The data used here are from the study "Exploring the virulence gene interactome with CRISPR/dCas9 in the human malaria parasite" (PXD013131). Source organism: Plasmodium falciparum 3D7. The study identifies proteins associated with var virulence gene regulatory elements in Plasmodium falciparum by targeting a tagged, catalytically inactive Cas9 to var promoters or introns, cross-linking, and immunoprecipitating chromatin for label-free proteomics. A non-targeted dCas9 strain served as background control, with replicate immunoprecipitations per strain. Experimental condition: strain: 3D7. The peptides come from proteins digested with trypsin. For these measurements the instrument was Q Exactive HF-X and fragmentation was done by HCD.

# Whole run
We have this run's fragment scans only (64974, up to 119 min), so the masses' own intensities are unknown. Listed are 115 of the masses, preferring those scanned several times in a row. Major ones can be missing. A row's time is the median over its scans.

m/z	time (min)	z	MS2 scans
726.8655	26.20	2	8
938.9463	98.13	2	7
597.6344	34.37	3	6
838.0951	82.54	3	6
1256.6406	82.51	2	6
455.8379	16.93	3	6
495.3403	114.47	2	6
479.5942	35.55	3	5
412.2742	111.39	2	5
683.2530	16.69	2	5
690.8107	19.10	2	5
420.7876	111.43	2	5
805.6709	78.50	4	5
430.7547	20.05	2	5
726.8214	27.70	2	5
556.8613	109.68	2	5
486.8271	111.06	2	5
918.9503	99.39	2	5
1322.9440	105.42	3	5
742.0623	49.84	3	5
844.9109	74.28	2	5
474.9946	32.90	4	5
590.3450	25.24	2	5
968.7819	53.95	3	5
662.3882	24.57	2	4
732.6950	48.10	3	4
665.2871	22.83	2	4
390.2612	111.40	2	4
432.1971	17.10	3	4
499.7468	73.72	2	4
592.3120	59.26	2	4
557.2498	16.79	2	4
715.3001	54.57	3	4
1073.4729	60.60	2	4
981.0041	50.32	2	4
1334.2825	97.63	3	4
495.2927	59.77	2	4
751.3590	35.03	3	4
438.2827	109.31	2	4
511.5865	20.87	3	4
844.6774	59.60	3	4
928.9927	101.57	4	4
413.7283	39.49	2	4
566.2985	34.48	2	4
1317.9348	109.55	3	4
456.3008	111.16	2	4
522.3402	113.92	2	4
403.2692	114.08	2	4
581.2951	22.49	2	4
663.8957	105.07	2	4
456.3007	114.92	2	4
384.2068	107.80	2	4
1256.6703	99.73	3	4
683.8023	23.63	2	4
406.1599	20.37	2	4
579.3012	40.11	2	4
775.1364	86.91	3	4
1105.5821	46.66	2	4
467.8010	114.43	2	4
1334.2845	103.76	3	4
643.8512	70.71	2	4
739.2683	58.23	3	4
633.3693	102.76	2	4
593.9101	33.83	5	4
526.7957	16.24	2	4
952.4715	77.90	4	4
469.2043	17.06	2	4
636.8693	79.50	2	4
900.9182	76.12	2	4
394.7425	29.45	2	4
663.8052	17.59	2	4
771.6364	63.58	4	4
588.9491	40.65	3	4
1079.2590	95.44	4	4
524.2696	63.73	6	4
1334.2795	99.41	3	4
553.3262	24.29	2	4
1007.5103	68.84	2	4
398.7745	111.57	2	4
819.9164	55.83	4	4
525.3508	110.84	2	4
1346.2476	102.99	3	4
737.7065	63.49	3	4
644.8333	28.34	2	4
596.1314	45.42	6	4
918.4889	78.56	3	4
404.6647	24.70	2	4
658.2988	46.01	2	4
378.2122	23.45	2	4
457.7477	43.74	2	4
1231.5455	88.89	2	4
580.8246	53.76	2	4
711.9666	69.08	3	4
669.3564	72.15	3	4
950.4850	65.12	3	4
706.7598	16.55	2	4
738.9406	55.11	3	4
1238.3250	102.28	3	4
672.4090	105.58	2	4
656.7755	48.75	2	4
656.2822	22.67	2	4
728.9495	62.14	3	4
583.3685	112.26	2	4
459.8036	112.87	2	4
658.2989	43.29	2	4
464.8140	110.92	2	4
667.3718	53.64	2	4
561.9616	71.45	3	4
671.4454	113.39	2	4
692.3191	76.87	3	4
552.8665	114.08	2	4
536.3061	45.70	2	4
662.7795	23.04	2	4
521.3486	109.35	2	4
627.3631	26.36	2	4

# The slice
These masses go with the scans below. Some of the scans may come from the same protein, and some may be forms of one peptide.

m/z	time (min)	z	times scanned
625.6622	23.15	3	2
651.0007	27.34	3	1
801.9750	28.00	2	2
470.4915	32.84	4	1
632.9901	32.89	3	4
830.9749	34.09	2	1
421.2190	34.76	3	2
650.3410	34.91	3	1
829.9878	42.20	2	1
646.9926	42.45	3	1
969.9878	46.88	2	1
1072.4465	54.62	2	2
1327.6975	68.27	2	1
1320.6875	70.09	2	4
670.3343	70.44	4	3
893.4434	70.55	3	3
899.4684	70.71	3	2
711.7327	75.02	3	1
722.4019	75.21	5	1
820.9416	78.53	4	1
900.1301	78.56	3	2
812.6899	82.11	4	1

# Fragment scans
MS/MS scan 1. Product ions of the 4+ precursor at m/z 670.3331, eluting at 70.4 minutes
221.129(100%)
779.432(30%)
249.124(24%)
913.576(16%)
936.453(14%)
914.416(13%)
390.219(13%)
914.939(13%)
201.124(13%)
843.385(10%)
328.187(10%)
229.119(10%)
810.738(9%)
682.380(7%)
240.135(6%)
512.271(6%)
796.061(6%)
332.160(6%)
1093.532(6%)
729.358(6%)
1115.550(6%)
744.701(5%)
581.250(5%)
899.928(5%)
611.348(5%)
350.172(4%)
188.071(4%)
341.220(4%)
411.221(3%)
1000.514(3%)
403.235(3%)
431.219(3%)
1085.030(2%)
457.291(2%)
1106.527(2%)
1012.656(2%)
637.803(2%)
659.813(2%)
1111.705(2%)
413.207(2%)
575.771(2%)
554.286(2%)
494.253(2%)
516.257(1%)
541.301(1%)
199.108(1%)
Top candidate: TFTVTEKPEVIDASELTPAVTTYK with a calcium ion in place of two protons (+37.947 Da) (unlocalised)
Match probability: 0.90
Source protein: Immunoglobulin G-binding protein G (spg, P06654, Streptococcus sp.), a common contaminant
Assigned peaks: 411.221 y3 +TYK | 512.271 y4 +T | 682.380 y6 +AV | 779.432 y7 +P | 390.219 y7^2 | 936.453 y17^2 | 1115.550 y20^2 +TEK | 810.738 y22^3 +TV | 249.124 b2 +TF | 350.172 b3 +T | 843.385 b15^2 | 899.928 b16^2 +L | 332.160 b3-18 | 221.129 a2 | 199.108 internal TP | 201.124 internal TV | 229.119 internal EV

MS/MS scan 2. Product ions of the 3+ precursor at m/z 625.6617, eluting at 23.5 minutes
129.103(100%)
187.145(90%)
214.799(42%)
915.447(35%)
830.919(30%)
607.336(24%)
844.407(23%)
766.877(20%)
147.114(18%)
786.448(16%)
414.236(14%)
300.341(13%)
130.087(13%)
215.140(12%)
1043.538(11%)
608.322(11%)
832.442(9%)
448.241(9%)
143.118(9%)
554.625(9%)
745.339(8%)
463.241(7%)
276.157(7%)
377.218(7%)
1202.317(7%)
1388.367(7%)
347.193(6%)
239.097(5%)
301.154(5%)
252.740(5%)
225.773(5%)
Top candidate: TLKGETTTKAVD(-h2o)AETAEK
Match probability: 0.55
Also possible: TLKGETTTKAVDAE(-h2o)TAEK (0.30)
Source protein: Immunoglobulin G-binding protein G (spg, P06654, Streptococcus sp.), a common contaminant
Assigned peaks (first sequence): 147.114 y1 +K | 276.157 y2 +E | 347.193 y3 +A | 448.241 y4 +T | 745.339 y7 +D(-h2o)AE | 844.407 y8 +V | 915.447 y9 +A | 1043.538 y10 +K | 766.877 y15^2 | 830.919 y16^2 +K | 215.140 b2 +TL | 832.442 b8 | 129.103 y1-18 | 130.087 y1-17 | 187.145 a2

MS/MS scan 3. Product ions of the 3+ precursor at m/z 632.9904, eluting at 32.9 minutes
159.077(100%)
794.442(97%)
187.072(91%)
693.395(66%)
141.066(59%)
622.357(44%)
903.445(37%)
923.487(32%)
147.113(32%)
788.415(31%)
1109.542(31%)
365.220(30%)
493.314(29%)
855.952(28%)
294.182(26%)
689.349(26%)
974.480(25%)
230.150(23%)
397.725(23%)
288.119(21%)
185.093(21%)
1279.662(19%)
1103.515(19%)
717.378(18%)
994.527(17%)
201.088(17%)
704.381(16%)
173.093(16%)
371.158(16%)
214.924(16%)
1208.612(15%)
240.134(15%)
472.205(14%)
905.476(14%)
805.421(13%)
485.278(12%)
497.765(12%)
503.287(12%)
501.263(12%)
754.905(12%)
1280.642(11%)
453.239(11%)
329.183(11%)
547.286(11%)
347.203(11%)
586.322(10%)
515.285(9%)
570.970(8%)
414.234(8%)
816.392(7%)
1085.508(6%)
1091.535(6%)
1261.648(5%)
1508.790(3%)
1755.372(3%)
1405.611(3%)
Top candidate: GETTTKAVDAETAEKAFK
Match probability: 0.99
Source protein: Immunoglobulin G-binding protein G (spg, P06654, Streptococcus sp.), a common contaminant
Assigned peaks: 147.113 y1 +K | 294.182 y2 +F | 365.220 y3 +A | 493.314 y4 +K | 622.357 y5 +E | 693.395 y6 +A | 347.203 y6^2 | 794.442 y7 +T | 397.725 y7^2 | 923.487 y8 +E | 994.527 y9 +A | 497.765 y9^2 | 1109.542 y10 +D | 1208.612 y11 +V | 1279.662 y12 +A | 704.381 y13^2 +K | 1508.790 y14 +T | 754.905 y14^2 | 805.421 y15^2 +T | 855.952 y16^2 +T | 570.970 y16^3 | 187.072 b2 +GE | 288.119 b3 +T | 689.349 b7 | 788.415 b8 +V | 903.445 b9 +D | 974.480 b10 +A | 1103.515 b11 +E | 905.476 y8-18 | 453.239 y8-18^2 | 1091.535 y10-18 | 1261.648 y12-18 | 371.158 b4-18 | 472.205 b5-18 | 1085.508 b11-18 | 159.077 a2 | 173.093 internal TA | 201.088 internal AE | 230.150 internal TK | 329.183 internal AEK | 414.234 internal KAVD

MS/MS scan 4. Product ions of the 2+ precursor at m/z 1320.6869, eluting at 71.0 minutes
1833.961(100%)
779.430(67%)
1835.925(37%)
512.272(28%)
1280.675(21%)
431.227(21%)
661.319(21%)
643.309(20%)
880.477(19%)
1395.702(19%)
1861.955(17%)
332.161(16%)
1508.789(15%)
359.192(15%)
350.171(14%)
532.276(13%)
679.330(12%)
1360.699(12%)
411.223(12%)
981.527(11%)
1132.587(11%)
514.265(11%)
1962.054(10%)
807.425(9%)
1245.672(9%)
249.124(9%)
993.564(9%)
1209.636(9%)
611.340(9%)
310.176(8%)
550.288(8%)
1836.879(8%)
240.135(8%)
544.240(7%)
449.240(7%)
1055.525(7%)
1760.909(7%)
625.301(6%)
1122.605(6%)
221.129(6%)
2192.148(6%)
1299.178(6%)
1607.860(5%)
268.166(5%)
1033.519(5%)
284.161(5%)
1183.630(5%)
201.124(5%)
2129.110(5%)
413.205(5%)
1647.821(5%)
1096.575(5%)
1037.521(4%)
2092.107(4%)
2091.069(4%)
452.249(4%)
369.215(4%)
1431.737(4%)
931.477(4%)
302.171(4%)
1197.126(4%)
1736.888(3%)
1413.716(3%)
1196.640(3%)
Compared with scan 1, this peptide measures about 37.94 Da lighter. Recurring here: that scan's b2, b3, y3, y4 and y7. Shifted by that mass, divided by the ion's charge: that scan's y20^2 to 1096.575.
Top candidate: TFTVTEKPEVIDASELTPAVTTYK
Match probability: 0.99
Source protein: Immunoglobulin G-binding protein G (spg, P06654, Streptococcus sp.), a common contaminant
Assigned peaks: 310.176 y2 +YK | 411.223 y3 +T | 512.272 y4 +T | 611.340 y5 +V | 779.430 y7 +PA | 880.477 y8 +T | 993.564 y9 +L | 1122.605 y10 +E | 1209.636 y11 +S | 1280.675 y12 +A | 1395.702 y13 +D | 1508.789 y14 +I | 1607.860 y15 +V | 1736.888 y16 +E | 1833.961 y17 +P | 1962.054 y18 +K | 981.527 y18^2 | 2091.069 y19 +E | 2192.148 y20 +T | 1096.575 y20^2 | 1196.640 y22^2 +TV | 249.124 b2 +TF | 350.171 b3 +T | 449.240 b4 +V | 550.288 b5 +T | 679.330 b6 +E | 807.425 b7 +K | 1033.519 b9 +PE | 1132.587 b10 +V | 1245.672 b11 +I | 1360.699 b12 +D | 1431.737 b13 +A | 1647.821 b15 +SE | 1760.909 b16 +L | 1861.955 b17 +T | 931.477 b17^2 | 2129.110 b20 +PAV | 332.161 b3-18 | 431.227 b4-18 | 532.276 b5-18 | 661.319 b6-18 | 1413.716 b13-18 | 221.129 a2 | 201.124 internal TV | 268.166 internal PAV | 284.161 internal TVT-18 | 302.171 internal TVT | 359.192 internal TEK | 369.215 internal TPAV

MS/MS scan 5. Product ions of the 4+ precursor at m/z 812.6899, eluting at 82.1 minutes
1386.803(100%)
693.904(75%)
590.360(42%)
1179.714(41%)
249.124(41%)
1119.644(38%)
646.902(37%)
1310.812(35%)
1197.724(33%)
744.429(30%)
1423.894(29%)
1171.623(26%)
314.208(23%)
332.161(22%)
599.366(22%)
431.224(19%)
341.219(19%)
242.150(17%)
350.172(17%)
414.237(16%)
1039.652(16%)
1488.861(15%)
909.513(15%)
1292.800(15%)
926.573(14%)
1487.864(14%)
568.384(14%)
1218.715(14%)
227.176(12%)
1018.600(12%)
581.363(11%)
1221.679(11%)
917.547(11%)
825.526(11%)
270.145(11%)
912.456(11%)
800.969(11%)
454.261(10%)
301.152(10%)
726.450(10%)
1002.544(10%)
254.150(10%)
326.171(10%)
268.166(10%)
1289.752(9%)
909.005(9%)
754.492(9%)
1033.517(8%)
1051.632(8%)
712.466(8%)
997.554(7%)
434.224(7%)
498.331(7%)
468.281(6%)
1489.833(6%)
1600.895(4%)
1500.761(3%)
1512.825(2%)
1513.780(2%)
Compared with scan 4, this peptide measures about 607.37 Da heavier. Recurring here: scan 4's b2, b3 and b9. Shifted by that mass: scan 4's y2 to 917.547 (y8 here), y3 to 1018.600 (y9 here), y4 to 1119.644 (y10 here), y5 to 1218.715 (y11 here), y7 to 1386.803 (y13 here).
Top candidate: TFTVTEKPEVIDASELTPAVTTYKLVIN(-nh3)GK
Match probability: 0.70
Source protein: Immunoglobulin G-binding protein G (spg, P06654, Streptococcus sp.), a common contaminant, if the peptide is right
Assigned peaks: 301.152 y3 +N(-nh3)GK | 414.237 y4 +I | 754.492 y7 +KLV | 917.547 y8 +Y | 1018.600 y9 +T | 1119.644 y10 +T | 1218.715 y11 +V | 1289.752 y12 +A | 1386.803 y13 +P | 693.904 y13^2 | 1487.864 y14 +T | 744.429 y14^2 | 800.969 y15^2 +L | 909.005 y17^2 +SE | 249.124 b2 +TF | 350.172 b3 +T | 1033.517 b9 | 332.161 b3-18 | 431.224 b4-18 | 1500.761 b14-18 | 268.166 internal PAV | 270.145 internal TPA | 326.171 internal PEV | 909.513 y17^2 13C | 1488.861 y14 13C

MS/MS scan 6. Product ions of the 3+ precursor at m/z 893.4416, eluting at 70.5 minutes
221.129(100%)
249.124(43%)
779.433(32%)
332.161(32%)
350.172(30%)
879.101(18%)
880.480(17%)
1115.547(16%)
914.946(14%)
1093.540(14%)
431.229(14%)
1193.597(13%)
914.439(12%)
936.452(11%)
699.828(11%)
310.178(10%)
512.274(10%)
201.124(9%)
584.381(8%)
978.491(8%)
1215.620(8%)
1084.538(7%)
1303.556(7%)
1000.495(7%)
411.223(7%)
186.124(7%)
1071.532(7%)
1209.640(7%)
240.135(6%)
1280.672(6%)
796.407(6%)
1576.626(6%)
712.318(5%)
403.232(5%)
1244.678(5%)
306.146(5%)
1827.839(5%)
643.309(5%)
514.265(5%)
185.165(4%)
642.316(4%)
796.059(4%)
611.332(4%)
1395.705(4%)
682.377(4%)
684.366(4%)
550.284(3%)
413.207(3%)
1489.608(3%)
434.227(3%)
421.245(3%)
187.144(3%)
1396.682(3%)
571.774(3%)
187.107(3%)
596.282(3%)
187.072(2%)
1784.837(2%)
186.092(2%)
Same neutral mass as scan 1, at another charge and at about the same time. A modification may sit on another residue here, which would move the fragments between the two sites. Shared peaks include that scan's b2, b3, y3, y4, y6, y7, y17^2 and y20^2.
Top candidate: TFTVTEKPEVIDASELTPAVTTYK, carrying a calcium ion in place of two protons (+37.947 Da) at an undetermined site
Match probability: 0.90
Source protein: Immunoglobulin G-binding protein G (spg, P06654, Streptococcus sp.), a common contaminant
Assigned peaks: 310.178 y2 +YK | 411.223 y3 +T | 512.274 y4 +T | 682.377 y6 +AV | 779.433 y7 +P | 880.480 y8 +T | 1209.640 y11 +SEL | 1280.672 y12 +A | 1395.705 y13 +D | 936.452 y17^2 | 1000.495 y18^2 +K | 1115.547 y20^2 +TE | 249.124 b2 +TF | 350.172 b3 +T | 550.284 b5 +VT | 642.316 b11^2 | 699.828 b12^2 +D | 332.161 b3-18 | 431.229 b4-18 | 221.129 a2 | 187.072 internal DA | 201.124 internal TV

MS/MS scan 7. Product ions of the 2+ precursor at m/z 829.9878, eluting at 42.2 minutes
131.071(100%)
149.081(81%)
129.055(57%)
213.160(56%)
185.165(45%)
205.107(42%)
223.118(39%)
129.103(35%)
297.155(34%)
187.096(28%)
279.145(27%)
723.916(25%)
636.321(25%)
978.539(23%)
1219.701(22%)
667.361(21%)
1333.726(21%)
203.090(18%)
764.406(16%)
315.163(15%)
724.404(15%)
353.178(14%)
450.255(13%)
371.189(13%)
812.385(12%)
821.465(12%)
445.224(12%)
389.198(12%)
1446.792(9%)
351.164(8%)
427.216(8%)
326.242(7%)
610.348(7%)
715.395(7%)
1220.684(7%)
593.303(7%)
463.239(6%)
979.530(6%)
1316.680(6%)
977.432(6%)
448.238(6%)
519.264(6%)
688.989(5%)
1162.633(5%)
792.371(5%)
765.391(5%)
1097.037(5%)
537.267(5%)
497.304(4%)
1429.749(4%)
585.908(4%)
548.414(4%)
Top candidate: LVINGK(prop)TLKGETTTK
Match probability: 0.90
Source protein: Immunoglobulin G-binding protein G (spg, P06654, Streptococcus sp.), a common contaminant
Assigned peaks: 450.255 y4 | 636.321 y6 +GE | 764.406 y7 +K | 978.539 y9 +TL | 1219.701 y11 +GK(prop) | 610.348 y11^2 | 1333.726 y12 +N | 667.361 y12^2 | 1446.792 y13 +I | 723.916 y13^2 | 213.160 b2 +LV | 326.242 b3 +I | 497.304 b5 +NG | 129.103 y1-18 | 1316.680 y12-17 | 715.395 y13-17^2 | 185.165 a2 | 821.465 p-17^2 | 297.155 internal KGE-18 | 315.163 internal KGE

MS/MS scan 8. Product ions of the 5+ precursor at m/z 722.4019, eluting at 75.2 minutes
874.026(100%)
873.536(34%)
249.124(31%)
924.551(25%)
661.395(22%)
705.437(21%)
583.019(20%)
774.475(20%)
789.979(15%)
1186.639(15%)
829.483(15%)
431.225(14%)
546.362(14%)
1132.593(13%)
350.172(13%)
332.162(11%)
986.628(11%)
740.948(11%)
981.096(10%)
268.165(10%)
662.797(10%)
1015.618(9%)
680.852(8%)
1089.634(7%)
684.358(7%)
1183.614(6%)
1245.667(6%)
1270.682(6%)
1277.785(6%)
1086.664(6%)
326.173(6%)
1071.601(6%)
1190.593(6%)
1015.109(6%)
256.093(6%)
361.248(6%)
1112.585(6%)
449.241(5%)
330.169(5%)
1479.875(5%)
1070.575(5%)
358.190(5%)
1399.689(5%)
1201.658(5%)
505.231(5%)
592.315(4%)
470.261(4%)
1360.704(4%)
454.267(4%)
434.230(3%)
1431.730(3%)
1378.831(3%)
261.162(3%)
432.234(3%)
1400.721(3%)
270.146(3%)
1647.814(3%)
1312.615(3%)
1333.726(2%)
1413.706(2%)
Compared with scan 4, this peptide measures about 967.61 Da heavier. The peaks in common include that scan's b2, b3, b4, b10, b11, b12, b13 and b15. Shifted by that mass: scan 4's y2 to 1277.785 (y11 here), y3 to 1378.831 (y12 here), y4 to 1479.875 (y13 here).
Top candidate: TFTVTEKPEVIDASELTPAVTTYKLVIN(deam)GKTLK
Match probability: 0.98
Source protein: Immunoglobulin G-binding protein G (spg, P06654, Streptococcus sp.), a common contaminant
Assigned peaks: 361.248 y3 +TLK | 546.362 y5 +GK | 661.395 y6 +N(deam) | 774.475 y7 +I | 873.536 y8 +V | 986.628 y9 +L | 1277.785 y11 +YK | 1378.831 y12 +T | 1479.875 y13 +T | 789.979 y14^2 +V | 874.026 y16^2 +PA | 583.019 y16^3 | 924.551 y17^2 +T | 981.096 y18^2 +L | 249.124 b2 +TF | 350.172 b3 +T | 449.241 b4 +V | 1132.593 b10 | 1245.667 b11 +I | 1360.704 b12 +D | 680.852 b12^2 | 1431.730 b13 +A | 1647.814 b15 +SE | 332.162 b3-18 | 431.225 b4-18 | 268.165 internal PAV | 270.146 internal TPA | 326.173 internal PEV | 330.169 internal VTE | 454.267 internal KPEV | 470.261 internal PAVTT

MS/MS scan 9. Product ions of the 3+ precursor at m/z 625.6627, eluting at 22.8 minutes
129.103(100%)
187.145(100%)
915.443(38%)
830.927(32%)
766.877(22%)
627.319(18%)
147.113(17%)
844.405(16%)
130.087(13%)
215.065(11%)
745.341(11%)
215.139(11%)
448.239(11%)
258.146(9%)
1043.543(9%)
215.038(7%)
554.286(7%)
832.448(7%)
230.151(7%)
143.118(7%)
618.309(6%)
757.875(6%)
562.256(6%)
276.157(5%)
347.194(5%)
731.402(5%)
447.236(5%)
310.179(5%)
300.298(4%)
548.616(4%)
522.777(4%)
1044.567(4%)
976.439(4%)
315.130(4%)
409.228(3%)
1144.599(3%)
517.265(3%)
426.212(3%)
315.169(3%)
Top candidate: TLKGETTTKAVD(-h2o)AETAEK
Match probability: 0.50
Also possible: TLKGETTTKAVDAE(-h2o)TAEK (0.30)
Source protein: Immunoglobulin G-binding protein G (spg, P06654, Streptococcus sp.), a common contaminant
Assigned peaks (first sequence): 147.113 y1 +K | 276.157 y2 +E | 347.194 y3 +A | 448.239 y4 +T | 745.341 y7 +D(-h2o)AE | 844.405 y8 +V | 915.443 y9 +A | 1043.543 y10 +K | 1144.599 y11 +T | 766.877 y15^2 | 830.927 y16^2 +K | 554.286 y16^3 | 215.139 b2 +TL | 731.402 b7 | 832.448 b8 +T | 129.103 y1-18 | 130.087 y1-17 | 258.146 y2-18 | 757.875 y15-18^2 | 187.145 a2 | 230.151 internal TK | 315.169 internal KGE

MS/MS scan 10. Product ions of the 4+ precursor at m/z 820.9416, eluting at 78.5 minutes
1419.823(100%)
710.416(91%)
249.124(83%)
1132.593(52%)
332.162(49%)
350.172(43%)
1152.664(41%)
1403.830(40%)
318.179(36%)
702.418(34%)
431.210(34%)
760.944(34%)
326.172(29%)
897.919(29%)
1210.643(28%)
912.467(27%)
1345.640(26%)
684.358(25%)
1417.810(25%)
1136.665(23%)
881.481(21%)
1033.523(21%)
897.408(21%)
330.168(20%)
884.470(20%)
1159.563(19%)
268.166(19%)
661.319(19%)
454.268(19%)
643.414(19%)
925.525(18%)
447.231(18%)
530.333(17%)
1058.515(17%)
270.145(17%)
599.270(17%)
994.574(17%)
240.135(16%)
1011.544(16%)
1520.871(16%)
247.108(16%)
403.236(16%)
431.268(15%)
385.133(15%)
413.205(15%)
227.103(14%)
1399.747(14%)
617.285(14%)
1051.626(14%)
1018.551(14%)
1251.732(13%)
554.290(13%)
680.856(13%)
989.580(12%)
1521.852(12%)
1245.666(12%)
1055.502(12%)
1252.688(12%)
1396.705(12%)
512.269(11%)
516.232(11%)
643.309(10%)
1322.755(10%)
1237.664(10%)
Top candidate: unidentified

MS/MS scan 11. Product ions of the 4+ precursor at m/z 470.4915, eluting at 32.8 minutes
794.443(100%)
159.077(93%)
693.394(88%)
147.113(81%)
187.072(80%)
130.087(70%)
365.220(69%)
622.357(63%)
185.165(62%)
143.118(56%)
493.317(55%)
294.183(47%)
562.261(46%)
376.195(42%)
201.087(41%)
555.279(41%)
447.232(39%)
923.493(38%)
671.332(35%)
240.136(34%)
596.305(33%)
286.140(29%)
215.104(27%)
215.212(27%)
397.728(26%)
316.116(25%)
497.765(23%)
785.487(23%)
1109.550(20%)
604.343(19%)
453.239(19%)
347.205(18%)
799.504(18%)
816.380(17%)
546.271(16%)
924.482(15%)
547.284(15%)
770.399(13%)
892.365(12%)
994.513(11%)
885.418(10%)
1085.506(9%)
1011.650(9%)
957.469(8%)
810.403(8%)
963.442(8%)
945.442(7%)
Top candidate: GET(-h2o)TTKAVDAETAEKAFK
Match probability: 0.30
Also possible: GETTT(-h2o)KAVDAETAEKAFK (0.30); GETT(-h2o)TKAVDAETAEKAFK (0.30)
Source protein: Immunoglobulin G-binding protein G (spg, P06654, Streptococcus sp.), a common contaminant
Assigned peaks (first sequence): 147.113 y1 +K | 294.183 y2 +F | 365.220 y3 +A | 493.317 y4 +K | 622.357 y5 +E | 693.394 y6 +A | 347.205 y6^2 | 794.443 y7 +T | 397.728 y7^2 | 923.493 y8 +E | 994.513 y9 +A | 497.765 y9^2 | 1109.550 y10 +D | 555.279 y10^2 | 187.072 b2 +GE | 671.332 b7 | 770.399 b8 +V | 1085.506 b11 +DAE | 130.087 y1-17 | 604.343 y5-18 | 453.239 y8-18^2 | 546.271 y10-18^2 | 596.305 y11-17^2 | 159.077 a2 | 201.087 internal AE | 215.104 internal VD | 286.140 internal T(-h2o)TT | 316.116 internal DAE

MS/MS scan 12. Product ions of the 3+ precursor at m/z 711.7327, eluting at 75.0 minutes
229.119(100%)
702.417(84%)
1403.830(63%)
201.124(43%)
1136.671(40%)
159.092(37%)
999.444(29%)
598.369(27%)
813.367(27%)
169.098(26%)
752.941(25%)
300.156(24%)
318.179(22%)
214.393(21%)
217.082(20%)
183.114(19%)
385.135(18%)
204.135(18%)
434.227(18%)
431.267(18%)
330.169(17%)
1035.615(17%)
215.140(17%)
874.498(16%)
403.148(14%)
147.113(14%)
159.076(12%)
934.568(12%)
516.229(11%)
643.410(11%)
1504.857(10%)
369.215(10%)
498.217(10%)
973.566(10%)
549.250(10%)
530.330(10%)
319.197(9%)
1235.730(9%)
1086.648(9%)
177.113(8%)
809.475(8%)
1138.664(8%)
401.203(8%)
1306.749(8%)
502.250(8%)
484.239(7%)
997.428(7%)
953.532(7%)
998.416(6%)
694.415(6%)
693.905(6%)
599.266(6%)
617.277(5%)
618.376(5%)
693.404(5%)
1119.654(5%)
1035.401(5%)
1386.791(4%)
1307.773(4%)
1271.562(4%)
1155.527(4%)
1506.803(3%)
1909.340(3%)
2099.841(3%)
Top candidate: IDASELTPAVTTYKLVINGK
Match probability: 0.99
Source protein: Immunoglobulin G-binding protein G (spg, P06654, Streptococcus sp.), a common contaminant
Assigned peaks: 147.113 y1 +K | 204.135 y2 +G | 318.179 y3 +N | 431.267 y4 +I | 530.330 y5 +V | 643.410 y6 +L | 934.568 y8 +YK | 1035.615 y9 +T | 1136.671 y10 +T | 1235.730 y11 +V | 618.376 y11^2 | 1306.749 y12 +A | 1403.830 y13 +P | 702.417 y13^2 | 1504.857 y14 +T | 752.941 y14^2 | 809.475 y15^2 +L | 229.119 b2 +ID | 300.156 b3 +A | 516.229 b5 +SE | 1119.654 y10-17 | 1386.791 y13-17 | 693.404 y13-18^2 | 693.905 y13-17^2 | 498.217 b5-18 | 201.124 a2 | 159.076 internal AS | 169.098 internal PA | 215.140 internal LT | 217.082 internal SE | 330.169 internal SEL | 369.215 internal TPAV | 401.203 internal ASEL | 403.148 internal DASE

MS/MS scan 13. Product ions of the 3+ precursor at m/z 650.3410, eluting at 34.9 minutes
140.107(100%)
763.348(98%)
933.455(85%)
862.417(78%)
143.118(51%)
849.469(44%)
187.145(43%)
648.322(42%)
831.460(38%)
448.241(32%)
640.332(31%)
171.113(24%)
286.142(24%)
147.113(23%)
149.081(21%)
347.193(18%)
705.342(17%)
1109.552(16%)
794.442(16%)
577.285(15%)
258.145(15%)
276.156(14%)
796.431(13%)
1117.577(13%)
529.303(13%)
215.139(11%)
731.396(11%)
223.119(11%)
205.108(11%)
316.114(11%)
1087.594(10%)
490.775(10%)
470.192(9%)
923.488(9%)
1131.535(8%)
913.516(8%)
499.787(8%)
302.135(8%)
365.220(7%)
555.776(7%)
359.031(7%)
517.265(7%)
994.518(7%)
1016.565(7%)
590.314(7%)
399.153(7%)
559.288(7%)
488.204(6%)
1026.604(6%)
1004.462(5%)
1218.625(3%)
Top candidate: TLKGETTTK(prop)AVDAETAEK
Match probability: 0.90
Source protein: Immunoglobulin G-binding protein G (spg, P06654, Streptococcus sp.), a common contaminant
Assigned peaks: 147.113 y1 +K | 276.156 y2 +E | 347.193 y3 +A | 448.241 y4 +T | 577.285 y5 +E | 648.322 y6 +A | 763.348 y7 +D | 862.417 y8 +V | 933.455 y9 +A | 1117.577 y10 +K(prop) | 559.288 y10^2 | 1218.625 y11 +T | 215.139 b2 +TL | 529.303 b5 +KGE | 731.396 b7 +TT | 1016.565 b9 +TK(prop) | 1087.594 b10 +A | 258.145 y2-18 | 187.145 a2 | 143.118 internal AV-28 | 171.113 internal AV | 286.142 internal AVD | 302.135 internal AET | 316.114 internal DAE

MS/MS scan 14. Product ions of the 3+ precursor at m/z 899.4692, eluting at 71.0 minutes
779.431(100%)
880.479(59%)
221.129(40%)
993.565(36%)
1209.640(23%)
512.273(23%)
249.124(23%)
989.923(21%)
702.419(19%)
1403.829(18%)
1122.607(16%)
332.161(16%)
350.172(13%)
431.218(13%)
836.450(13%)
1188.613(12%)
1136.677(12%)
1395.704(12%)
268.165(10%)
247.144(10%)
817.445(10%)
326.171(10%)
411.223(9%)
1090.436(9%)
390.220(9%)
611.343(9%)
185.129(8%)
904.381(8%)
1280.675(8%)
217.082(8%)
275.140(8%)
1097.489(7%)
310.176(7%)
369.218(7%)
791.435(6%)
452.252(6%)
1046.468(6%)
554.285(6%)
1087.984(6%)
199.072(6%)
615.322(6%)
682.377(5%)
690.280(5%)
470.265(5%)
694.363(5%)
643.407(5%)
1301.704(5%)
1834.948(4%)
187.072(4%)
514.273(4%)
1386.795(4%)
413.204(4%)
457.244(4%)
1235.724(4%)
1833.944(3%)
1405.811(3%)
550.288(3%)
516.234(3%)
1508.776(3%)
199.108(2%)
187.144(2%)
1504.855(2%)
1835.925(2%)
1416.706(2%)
Compared with scan 4, this peptide measures about 56.03 Da heavier. Recurring here: scan 4's y8, y9, y10, y11, y12, y13, y14 and y17. Shifted by that mass: scan 4's b10 to 1188.613, b11 to 1301.704.
Top candidate: TFTVTEK(prop)PEVIDASELTPAVTTYK
Match probability: 0.90
Source protein: Immunoglobulin G-binding protein G (spg, P06654, Streptococcus sp.), a common contaminant
Assigned peaks: 310.176 y2 +YK | 411.223 y3 +T | 512.273 y4 +T | 611.343 y5 +V | 682.377 y6 +A | 779.431 y7 +P | 390.220 y7^2 | 880.479 y8 +T | 993.565 y9 +L | 1122.607 y10 +E | 1209.640 y11 +S | 1280.675 y12 +A | 1395.704 y13 +D | 1508.776 y14 +I | 1833.944 y17 +PEV | 249.124 b2 +TF | 350.172 b3 +T | 550.288 b5 +VT | 1188.613 b10 | 1301.704 b11 +I | 332.161 b3-18 | 221.129 a2 | 187.072 internal DA | 199.072 internal SE-18 | 199.108 internal TP | 217.082 internal SE | 268.165 internal PAV | 326.171 internal PEV | 431.218 internal TVTE | 470.265 internal PAVTT | 554.285 internal PEVID | 1834.948 y17 13C

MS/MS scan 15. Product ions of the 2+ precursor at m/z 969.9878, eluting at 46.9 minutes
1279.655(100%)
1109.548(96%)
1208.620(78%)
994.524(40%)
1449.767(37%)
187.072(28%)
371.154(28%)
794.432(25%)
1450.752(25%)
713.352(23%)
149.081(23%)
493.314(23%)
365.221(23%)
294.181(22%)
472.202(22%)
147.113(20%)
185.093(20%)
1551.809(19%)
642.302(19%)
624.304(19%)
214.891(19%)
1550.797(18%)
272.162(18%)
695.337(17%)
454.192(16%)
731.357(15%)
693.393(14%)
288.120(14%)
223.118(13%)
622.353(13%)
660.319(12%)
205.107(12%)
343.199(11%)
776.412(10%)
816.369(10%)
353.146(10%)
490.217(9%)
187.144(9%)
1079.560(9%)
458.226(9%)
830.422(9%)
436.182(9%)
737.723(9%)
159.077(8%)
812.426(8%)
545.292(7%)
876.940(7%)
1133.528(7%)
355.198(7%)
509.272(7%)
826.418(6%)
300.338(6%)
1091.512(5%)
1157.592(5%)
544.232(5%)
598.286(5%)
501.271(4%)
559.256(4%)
Relative to scan 3, this peptide measures about 42.01 Da heavier. Shared peaks include scan 3's y4, y5, y6, y7, y9, y10, y11 and y12. Moved by the same mass, divided by the ion's charge: scan 3's b7 to 731.357, b8 to 830.422, y14 to 1550.797, y15^2 to 826.418, y16^2 to 876.940.
Top candidate: GETTTK(ac)AVDAETAEKAFK
Match probability: 0.90
Source protein: Immunoglobulin G-binding protein G (spg, P06654, Streptococcus sp.), a common contaminant
Assigned peaks: 147.113 y1 +K | 294.181 y2 +F | 365.221 y3 +A | 493.314 y4 +K | 622.353 y5 +E | 693.393 y6 +A | 794.432 y7 +T | 994.524 y9 +AE | 1109.548 y10 +D | 1208.620 y11 +V | 1279.655 y12 +A | 1449.767 y13 +K(ac) | 1550.797 y14 +T | 826.418 y15^2 +T | 876.940 y16^2 +T | 187.072 b2 +GE | 288.120 b3 +T | 490.217 b5 +TT | 660.319 b6 +K(ac) | 731.357 b7 +A | 830.422 b8 +V | 371.154 b4-18 | 472.202 b5-18 | 642.302 b6-18 | 713.352 b7-18 | 812.426 b8-18 | 159.077 a2 | 272.162 internal TK(ac) | 343.199 internal TK(ac)A | 1551.809 y14 13C

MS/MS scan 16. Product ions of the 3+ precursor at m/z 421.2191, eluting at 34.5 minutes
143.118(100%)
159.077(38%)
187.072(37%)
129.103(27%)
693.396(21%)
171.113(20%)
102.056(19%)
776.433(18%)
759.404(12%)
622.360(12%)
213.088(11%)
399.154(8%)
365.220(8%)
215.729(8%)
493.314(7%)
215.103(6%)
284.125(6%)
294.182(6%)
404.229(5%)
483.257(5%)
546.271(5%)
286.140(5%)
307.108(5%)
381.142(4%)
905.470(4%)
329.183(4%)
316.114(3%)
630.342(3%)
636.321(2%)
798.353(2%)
Against scan 3, the neutral mass is about 635.31 Da lighter. The peaks in common include that scan's y2, y3, y4, y5 and y6.
Top candidate: AVDAET(-h2o)AEKAFK
Match probability: 0.85
Source protein: Immunoglobulin G-binding protein G (spg, P06654, Streptococcus sp.), a common contaminant
Assigned peaks: 294.182 y2 +FK | 365.220 y3 +A | 493.314 y4 +K | 622.360 y5 +E | 693.396 y6 +A | 776.433 y7 +T(-h2o) | 905.470 y8 +E | 546.271 y10^2 +DA | 171.113 b2 +AV | 286.140 b3 +D | 129.103 y1-18 | 759.404 y7-17 | 143.118 a2 | 159.077 internal DA-28 | 187.072 internal DA | 213.088 internal ET(-h2o) | 215.103 internal VD | 284.125 internal AET(-h2o) | 316.114 internal DAE | 329.183 internal AEK | 399.154 internal DAET(-h2o) | 102.056 Imm-E

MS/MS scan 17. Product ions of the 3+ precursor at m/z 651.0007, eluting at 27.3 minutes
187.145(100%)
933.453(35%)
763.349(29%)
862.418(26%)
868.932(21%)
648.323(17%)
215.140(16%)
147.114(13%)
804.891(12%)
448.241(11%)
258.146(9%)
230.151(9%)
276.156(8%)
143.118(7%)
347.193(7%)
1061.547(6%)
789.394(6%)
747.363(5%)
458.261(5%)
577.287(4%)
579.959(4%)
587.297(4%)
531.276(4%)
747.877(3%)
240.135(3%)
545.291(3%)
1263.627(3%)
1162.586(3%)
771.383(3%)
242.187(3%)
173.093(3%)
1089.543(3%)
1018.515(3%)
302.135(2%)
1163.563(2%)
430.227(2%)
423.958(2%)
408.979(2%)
Against scan 13, this peptide measures about 1.98 Da heavier. Shared peaks include scan 13's y2, y3, y4, y5, y6, y7, y8 and y9.
Top candidate: TLK(cm)GETTTKAVDAETAEK
Match probability: 0.65
Source protein: Immunoglobulin G-binding protein G (spg, P06654, Streptococcus sp.), a common contaminant, if the peptide is right
Assigned peaks: 147.114 y1 +K | 276.156 y2 +E | 347.193 y3 +A | 448.241 y4 +T | 577.287 y5 +E | 648.323 y6 +A | 763.349 y7 +D | 862.418 y8 +V | 933.453 y9 +A | 1061.547 y10 +K | 531.276 y10^2 | 1162.586 y11 +T | 1263.627 y12 +T | 747.363 y14^2 +ET | 868.932 y16^2 +K(cm)G | 215.140 b2 +TL | 458.261 b4 +K(cm)G | 587.297 b5 +E | 789.394 b7 +TT | 545.291 b10^2 +TKA | 258.146 y2-18 | 430.227 y4-18 | 771.383 b7-18 | 187.145 a2 | 173.093 internal TA | 230.151 internal TK | 302.135 internal AET

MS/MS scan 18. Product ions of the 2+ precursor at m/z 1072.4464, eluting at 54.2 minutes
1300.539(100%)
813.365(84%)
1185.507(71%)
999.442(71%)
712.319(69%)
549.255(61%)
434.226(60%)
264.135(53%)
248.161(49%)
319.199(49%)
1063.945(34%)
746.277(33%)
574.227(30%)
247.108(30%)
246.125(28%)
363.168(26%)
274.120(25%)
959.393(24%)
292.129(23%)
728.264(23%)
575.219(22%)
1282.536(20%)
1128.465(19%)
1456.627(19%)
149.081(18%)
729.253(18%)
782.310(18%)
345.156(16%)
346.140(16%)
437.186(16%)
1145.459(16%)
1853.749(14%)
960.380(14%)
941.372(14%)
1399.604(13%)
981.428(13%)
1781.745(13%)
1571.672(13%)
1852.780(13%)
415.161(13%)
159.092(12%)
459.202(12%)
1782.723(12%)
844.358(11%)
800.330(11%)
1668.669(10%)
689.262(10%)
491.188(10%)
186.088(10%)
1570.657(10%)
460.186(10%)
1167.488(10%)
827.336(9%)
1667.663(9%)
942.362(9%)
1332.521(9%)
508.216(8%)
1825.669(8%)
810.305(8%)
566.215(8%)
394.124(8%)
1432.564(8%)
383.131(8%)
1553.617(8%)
Top candidate: QYAND(-h2o)NGVDGEWTYDDATK
Match probability: 0.85
Source protein: Immunoglobulin G-binding protein G (spg, P06654, Streptococcus sp.), a common contaminant
Assigned peaks: 248.161 y2 +TK | 319.199 y3 +A | 434.226 y4 +D | 549.255 y5 +D | 712.319 y6 +Y | 813.365 y7 +T | 999.442 y8 +W | 1185.507 y10 +GE | 1300.539 y11 +D | 1399.604 y12 +V | 1456.627 y13 +G | 1570.657 y14 +N | 1667.663 y15 +D(-h2o) | 1781.745 y16 +N | 1852.780 y17 +A | 292.129 b2 +QY | 363.168 b3 +A | 574.227 b5 +ND(-h2o) | 844.358 b8 +NGV | 959.393 b9 +D | 1145.459 b11 +GE | 1432.564 b13 +WT | 1825.669 b16 +YDD | 981.428 y8-18 | 1167.488 y10-18 | 1282.536 y11-18 | 274.120 b2-18 | 345.156 b3-18 | 346.140 b3-17 | 459.202 b4-18 | 460.186 b4-17 | 728.264 b7-17 | 827.336 b8-17 | 941.372 b9-18 | 942.362 b9-17 | 264.135 a2 | 1063.945 p-17^2 | 186.088 internal AN | 383.131 internal ND(-h2o)NG | 394.124 internal YDD | 159.092 Imm-W | 1571.672 y14 13C | 1668.669 y15 13C

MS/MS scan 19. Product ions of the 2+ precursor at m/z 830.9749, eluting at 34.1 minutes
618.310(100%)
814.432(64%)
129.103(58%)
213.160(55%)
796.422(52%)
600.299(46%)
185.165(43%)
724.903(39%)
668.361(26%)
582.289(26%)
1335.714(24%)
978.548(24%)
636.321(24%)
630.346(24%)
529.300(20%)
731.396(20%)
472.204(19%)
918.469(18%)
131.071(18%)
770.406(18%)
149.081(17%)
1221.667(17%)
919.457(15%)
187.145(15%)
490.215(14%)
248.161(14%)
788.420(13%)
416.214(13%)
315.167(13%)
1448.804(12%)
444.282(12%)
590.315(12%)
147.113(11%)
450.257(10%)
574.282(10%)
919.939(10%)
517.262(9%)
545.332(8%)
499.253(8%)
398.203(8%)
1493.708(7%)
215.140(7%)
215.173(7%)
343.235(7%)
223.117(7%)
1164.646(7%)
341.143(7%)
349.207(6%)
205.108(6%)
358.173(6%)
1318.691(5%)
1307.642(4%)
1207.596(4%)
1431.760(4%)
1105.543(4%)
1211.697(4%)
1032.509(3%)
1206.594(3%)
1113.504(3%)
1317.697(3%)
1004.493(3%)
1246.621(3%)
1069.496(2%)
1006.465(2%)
Against scan 7, this peptide measures about 1.97 Da heavier. Recurring here: scan 7's b2, y4, y6 and y9. Shifted by that mass, divided by the ion's charge: that scan's y11 to 1221.667, y12 to 1335.714, y12^2 to 668.361, y13^2 to 724.903.
Top candidate: LVINGK(cm)TLKGETTTK
Match probability: 0.75
Source protein: Immunoglobulin G-binding protein G (spg, P06654, Streptococcus sp.), a common contaminant, if the peptide is right
Assigned peaks: 147.113 y1 +K | 248.161 y2 +T | 349.207 y3 +T | 450.257 y4 +T | 636.321 y6 +GE | 978.548 y9 +TLK | 1164.646 y10 +K(cm) | 1221.667 y11 +G | 1335.714 y12 +N | 668.361 y12^2 | 1448.804 y13 +I | 724.903 y13^2 | 213.160 b2 +LV | 1211.697 b11 | 129.103 y1-18 | 618.310 y6-18 | 1317.697 y12-18 | 1318.691 y12-17 | 1431.760 y13-17 | 185.165 a2 | 315.167 internal KGE | 343.235 internal TLK | 358.173 internal NGK(cm) | 416.214 internal KGET

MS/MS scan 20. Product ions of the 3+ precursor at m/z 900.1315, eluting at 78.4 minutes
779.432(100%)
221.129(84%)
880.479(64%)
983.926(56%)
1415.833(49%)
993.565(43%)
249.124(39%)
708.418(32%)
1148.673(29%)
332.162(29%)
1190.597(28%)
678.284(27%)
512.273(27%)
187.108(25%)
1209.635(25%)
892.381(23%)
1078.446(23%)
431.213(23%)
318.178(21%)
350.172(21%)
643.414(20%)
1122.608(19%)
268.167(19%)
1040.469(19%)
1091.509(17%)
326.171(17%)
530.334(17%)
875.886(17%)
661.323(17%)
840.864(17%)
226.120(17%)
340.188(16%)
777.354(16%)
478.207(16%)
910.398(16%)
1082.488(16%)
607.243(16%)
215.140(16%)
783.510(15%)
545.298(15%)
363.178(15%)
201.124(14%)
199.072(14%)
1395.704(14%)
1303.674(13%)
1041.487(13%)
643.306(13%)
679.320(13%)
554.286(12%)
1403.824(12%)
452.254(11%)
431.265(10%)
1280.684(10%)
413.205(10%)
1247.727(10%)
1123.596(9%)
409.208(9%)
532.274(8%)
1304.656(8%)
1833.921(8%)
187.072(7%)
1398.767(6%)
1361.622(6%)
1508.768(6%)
Compared with scan 4, the neutral mass is about 58.01 Da heavier. Recurring here: scan 4's y4, y7, y8, y9, y10, y11, y12 and y13. Moved by the same mass: scan 4's b10 to 1190.597, b11 to 1303.674.
Top candidate: TFTVTEK(cm)PEVIDASELTPAVTTYK
Match probability: 0.70
Source protein: Immunoglobulin G-binding protein G (spg, P06654, Streptococcus sp.), a common contaminant, if the peptide is right
Assigned peaks: 512.273 y4 | 779.432 y7 +PAV | 880.479 y8 +T | 993.565 y9 +L | 1122.608 y10 +E | 1209.635 y11 +S | 1280.684 y12 +A | 1395.704 y13 +D | 249.124 b2 +TF | 350.172 b3 +T | 1190.597 b10 | 1303.674 b11 +I | 332.162 b3-18 | 532.274 b5-18 | 661.323 b6-18 | 221.129 a2 | 187.072 internal DA | 201.124 internal TV | 215.140 internal LT | 268.167 internal PAV | 326.171 internal PEV | 413.205 internal EK(cm)P | 431.213 internal TVTE | 554.286 internal PEVID

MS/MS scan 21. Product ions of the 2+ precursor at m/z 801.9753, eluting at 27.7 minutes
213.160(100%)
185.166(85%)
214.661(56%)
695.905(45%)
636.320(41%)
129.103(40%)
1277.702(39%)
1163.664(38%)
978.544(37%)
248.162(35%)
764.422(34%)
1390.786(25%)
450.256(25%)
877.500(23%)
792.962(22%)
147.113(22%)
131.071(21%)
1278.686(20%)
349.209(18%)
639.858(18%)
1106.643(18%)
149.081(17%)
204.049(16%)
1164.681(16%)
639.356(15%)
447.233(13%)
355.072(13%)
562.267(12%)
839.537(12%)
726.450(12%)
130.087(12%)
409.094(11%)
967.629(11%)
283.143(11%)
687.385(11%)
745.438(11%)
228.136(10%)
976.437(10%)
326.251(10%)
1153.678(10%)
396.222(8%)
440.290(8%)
Compared with scan 7, this peptide measures about 56.03 Da lighter. Shared peaks include that scan's b2, y4, y6, y7 and y9. Shifted by that mass, divided by the ion's charge: that scan's y11 to 1163.664, y12 to 1277.702, y12^2 to 639.356, y13 to 1390.786, y13^2 to 695.905.
Top candidate: LVINGKTLKGETTTK
Match probability: 0.99
Source protein: Immunoglobulin G-binding protein G (spg, P06654, Streptococcus sp.), a common contaminant
Assigned peaks: 147.113 y1 +K | 248.162 y2 +T | 349.209 y3 +T | 450.256 y4 +T | 636.320 y6 +GE | 764.422 y7 +K | 877.500 y8 +L | 978.544 y9 +T | 1106.643 y10 +K | 1163.664 y11 +G | 1277.702 y12 +N | 639.356 y12^2 | 1390.786 y13 +I | 695.905 y13^2 | 745.438 y14^2 +V | 213.160 b2 +LV | 440.290 b4 +IN | 726.450 b7 +GKT | 839.537 b8 +L | 967.629 b9 +K | 129.103 y1-18 | 130.087 y1-17 | 562.267 y5-17 | 687.385 y13-17^2 | 185.166 a2 | 792.962 p-18^2 | 228.136 internal IN | 639.858 y12^2 13C

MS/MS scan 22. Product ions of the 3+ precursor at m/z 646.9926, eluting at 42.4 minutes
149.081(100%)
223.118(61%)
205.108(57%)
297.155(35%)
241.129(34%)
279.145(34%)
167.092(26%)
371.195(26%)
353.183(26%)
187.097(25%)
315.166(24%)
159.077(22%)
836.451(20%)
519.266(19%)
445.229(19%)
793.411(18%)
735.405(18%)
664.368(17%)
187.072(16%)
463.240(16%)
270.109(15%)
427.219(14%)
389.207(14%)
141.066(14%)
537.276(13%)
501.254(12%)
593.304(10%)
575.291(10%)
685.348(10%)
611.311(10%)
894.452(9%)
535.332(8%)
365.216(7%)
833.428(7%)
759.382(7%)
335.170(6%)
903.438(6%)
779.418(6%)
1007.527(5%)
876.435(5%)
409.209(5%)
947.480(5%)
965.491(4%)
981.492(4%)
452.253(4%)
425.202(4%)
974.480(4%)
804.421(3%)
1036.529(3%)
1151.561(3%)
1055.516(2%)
Relative to scan 3, this peptide measures about 42.01 Da heavier. Recurring here: that scan's b2, b9, b10 and y3. Shifted by that mass: that scan's y5 to 664.368, y6 to 735.405, y7 to 836.451, y8 to 965.491, y9 to 1036.529.
Top candidate: GETTTKAVDAETAEK(ac)AFK
Match probability: 0.90
Source protein: Immunoglobulin G-binding protein G (spg, P06654, Streptococcus sp.), a common contaminant
Assigned peaks: 365.216 y3 +AFK | 664.368 y5 +EK(ac) | 735.405 y6 +A | 836.451 y7 +T | 965.491 y8 +E | 1036.529 y9 +A | 1151.561 y10 +D | 187.072 b2 +GE | 903.438 b9 | 974.480 b10 +A | 947.480 y8-18 | 270.109 b3-18 | 159.077 a2

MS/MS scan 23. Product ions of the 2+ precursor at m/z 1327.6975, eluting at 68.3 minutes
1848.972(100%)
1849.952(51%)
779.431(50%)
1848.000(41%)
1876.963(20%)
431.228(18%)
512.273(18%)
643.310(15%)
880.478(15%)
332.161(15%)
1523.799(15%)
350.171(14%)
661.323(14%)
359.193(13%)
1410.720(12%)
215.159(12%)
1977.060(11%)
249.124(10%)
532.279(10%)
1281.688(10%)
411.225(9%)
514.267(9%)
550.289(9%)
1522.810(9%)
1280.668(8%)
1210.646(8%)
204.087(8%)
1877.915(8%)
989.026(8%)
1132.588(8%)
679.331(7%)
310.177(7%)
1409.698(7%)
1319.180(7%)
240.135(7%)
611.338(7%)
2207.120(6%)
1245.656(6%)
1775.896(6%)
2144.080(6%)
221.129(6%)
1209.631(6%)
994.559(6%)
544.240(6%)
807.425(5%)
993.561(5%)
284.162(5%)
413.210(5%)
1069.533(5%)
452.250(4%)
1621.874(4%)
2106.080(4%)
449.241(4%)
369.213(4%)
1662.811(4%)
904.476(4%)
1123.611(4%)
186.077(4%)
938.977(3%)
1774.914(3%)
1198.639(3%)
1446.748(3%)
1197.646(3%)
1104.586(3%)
Top candidate: unknown

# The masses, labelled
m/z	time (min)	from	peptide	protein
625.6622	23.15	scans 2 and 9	TLKGETTTKAVD(-h2o)AETAEK (site uncertain)	spg of Streptococcus sp., a contaminant
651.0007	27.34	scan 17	TLK(cm)GETTTKAVDAETAEK (uncertain)	spg of Streptococcus sp., a contaminant, if the peptide is right
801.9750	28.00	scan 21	LVINGKTLKGETTTK	spg of Streptococcus sp., a contaminant
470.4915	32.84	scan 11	GET(-h2o)TTKAVDAETAEKAFK (site uncertain)	spg of Streptococcus sp., a contaminant
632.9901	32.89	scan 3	GETTTKAVDAETAEKAFK	spg of Streptococcus sp., a contaminant
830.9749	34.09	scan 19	LVINGK(cm)TLKGETTTK (uncertain)	spg of Streptococcus sp., a contaminant, if the peptide is right
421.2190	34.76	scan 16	AVDAET(-h2o)AEKAFK	spg of Streptococcus sp., a contaminant
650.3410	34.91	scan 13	TLKGETTTK(prop)AVDAETAEK	spg of Streptococcus sp., a contaminant
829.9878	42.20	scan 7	LVINGK(prop)TLKGETTTK	spg of Streptococcus sp., a contaminant
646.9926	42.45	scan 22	GETTTKAVDAETAEK(ac)AFK	spg of Streptococcus sp., a contaminant
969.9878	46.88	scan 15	GETTTK(ac)AVDAETAEKAFK	spg of Streptococcus sp., a contaminant
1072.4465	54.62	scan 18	QYAND(-h2o)NGVDGEWTYDDATK	spg of Streptococcus sp., a contaminant
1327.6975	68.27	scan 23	no label	-
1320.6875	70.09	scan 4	TFTVTEKPEVIDASELTPAVTTYK	spg of Streptococcus sp., a contaminant
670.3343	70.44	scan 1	TFTVTEKPEVIDASELTPAVTTYK with a calcium ion in place of two protons (+37.947 Da) (unlocalised)	spg of Streptococcus sp., a contaminant
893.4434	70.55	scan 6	TFTVTEKPEVIDASELTPAVTTYK, carrying a calcium ion in place of two protons (+37.947 Da) at an undetermined site	spg of Streptococcus sp., a contaminant
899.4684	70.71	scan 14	TFTVTEK(prop)PEVIDASELTPAVTTYK	spg of Streptococcus sp., a contaminant
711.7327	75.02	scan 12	IDASELTPAVTTYKLVINGK	spg of Streptococcus sp., a contaminant
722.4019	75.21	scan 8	TFTVTEKPEVIDASELTPAVTTYKLVIN(deam)GKTLK	spg of Streptococcus sp., a contaminant
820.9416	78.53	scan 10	no label	-
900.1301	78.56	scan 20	TFTVTEK(cm)PEVIDASELTPAVTTYK (uncertain)	spg of Streptococcus sp., a contaminant, if the peptide is right
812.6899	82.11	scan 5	TFTVTEKPEVIDASELTPAVTTYKLVIN(-nh3)GK (uncertain)	spg of Streptococcus sp., a contaminant, if the peptide is right

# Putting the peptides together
- Scans 1, 2, 3, 4, 6, 7, 8, 9, 11, 12, 13, 14, 15, 16, 18, 21 and 22: 8 peptides of Immunoglobulin G-binding protein G (spg, P06654, Streptococcus sp.), a common contaminant. These scans cover residues 258-327 of its 448 residues. Scans 5, 17, 19 and 20 may belong here too.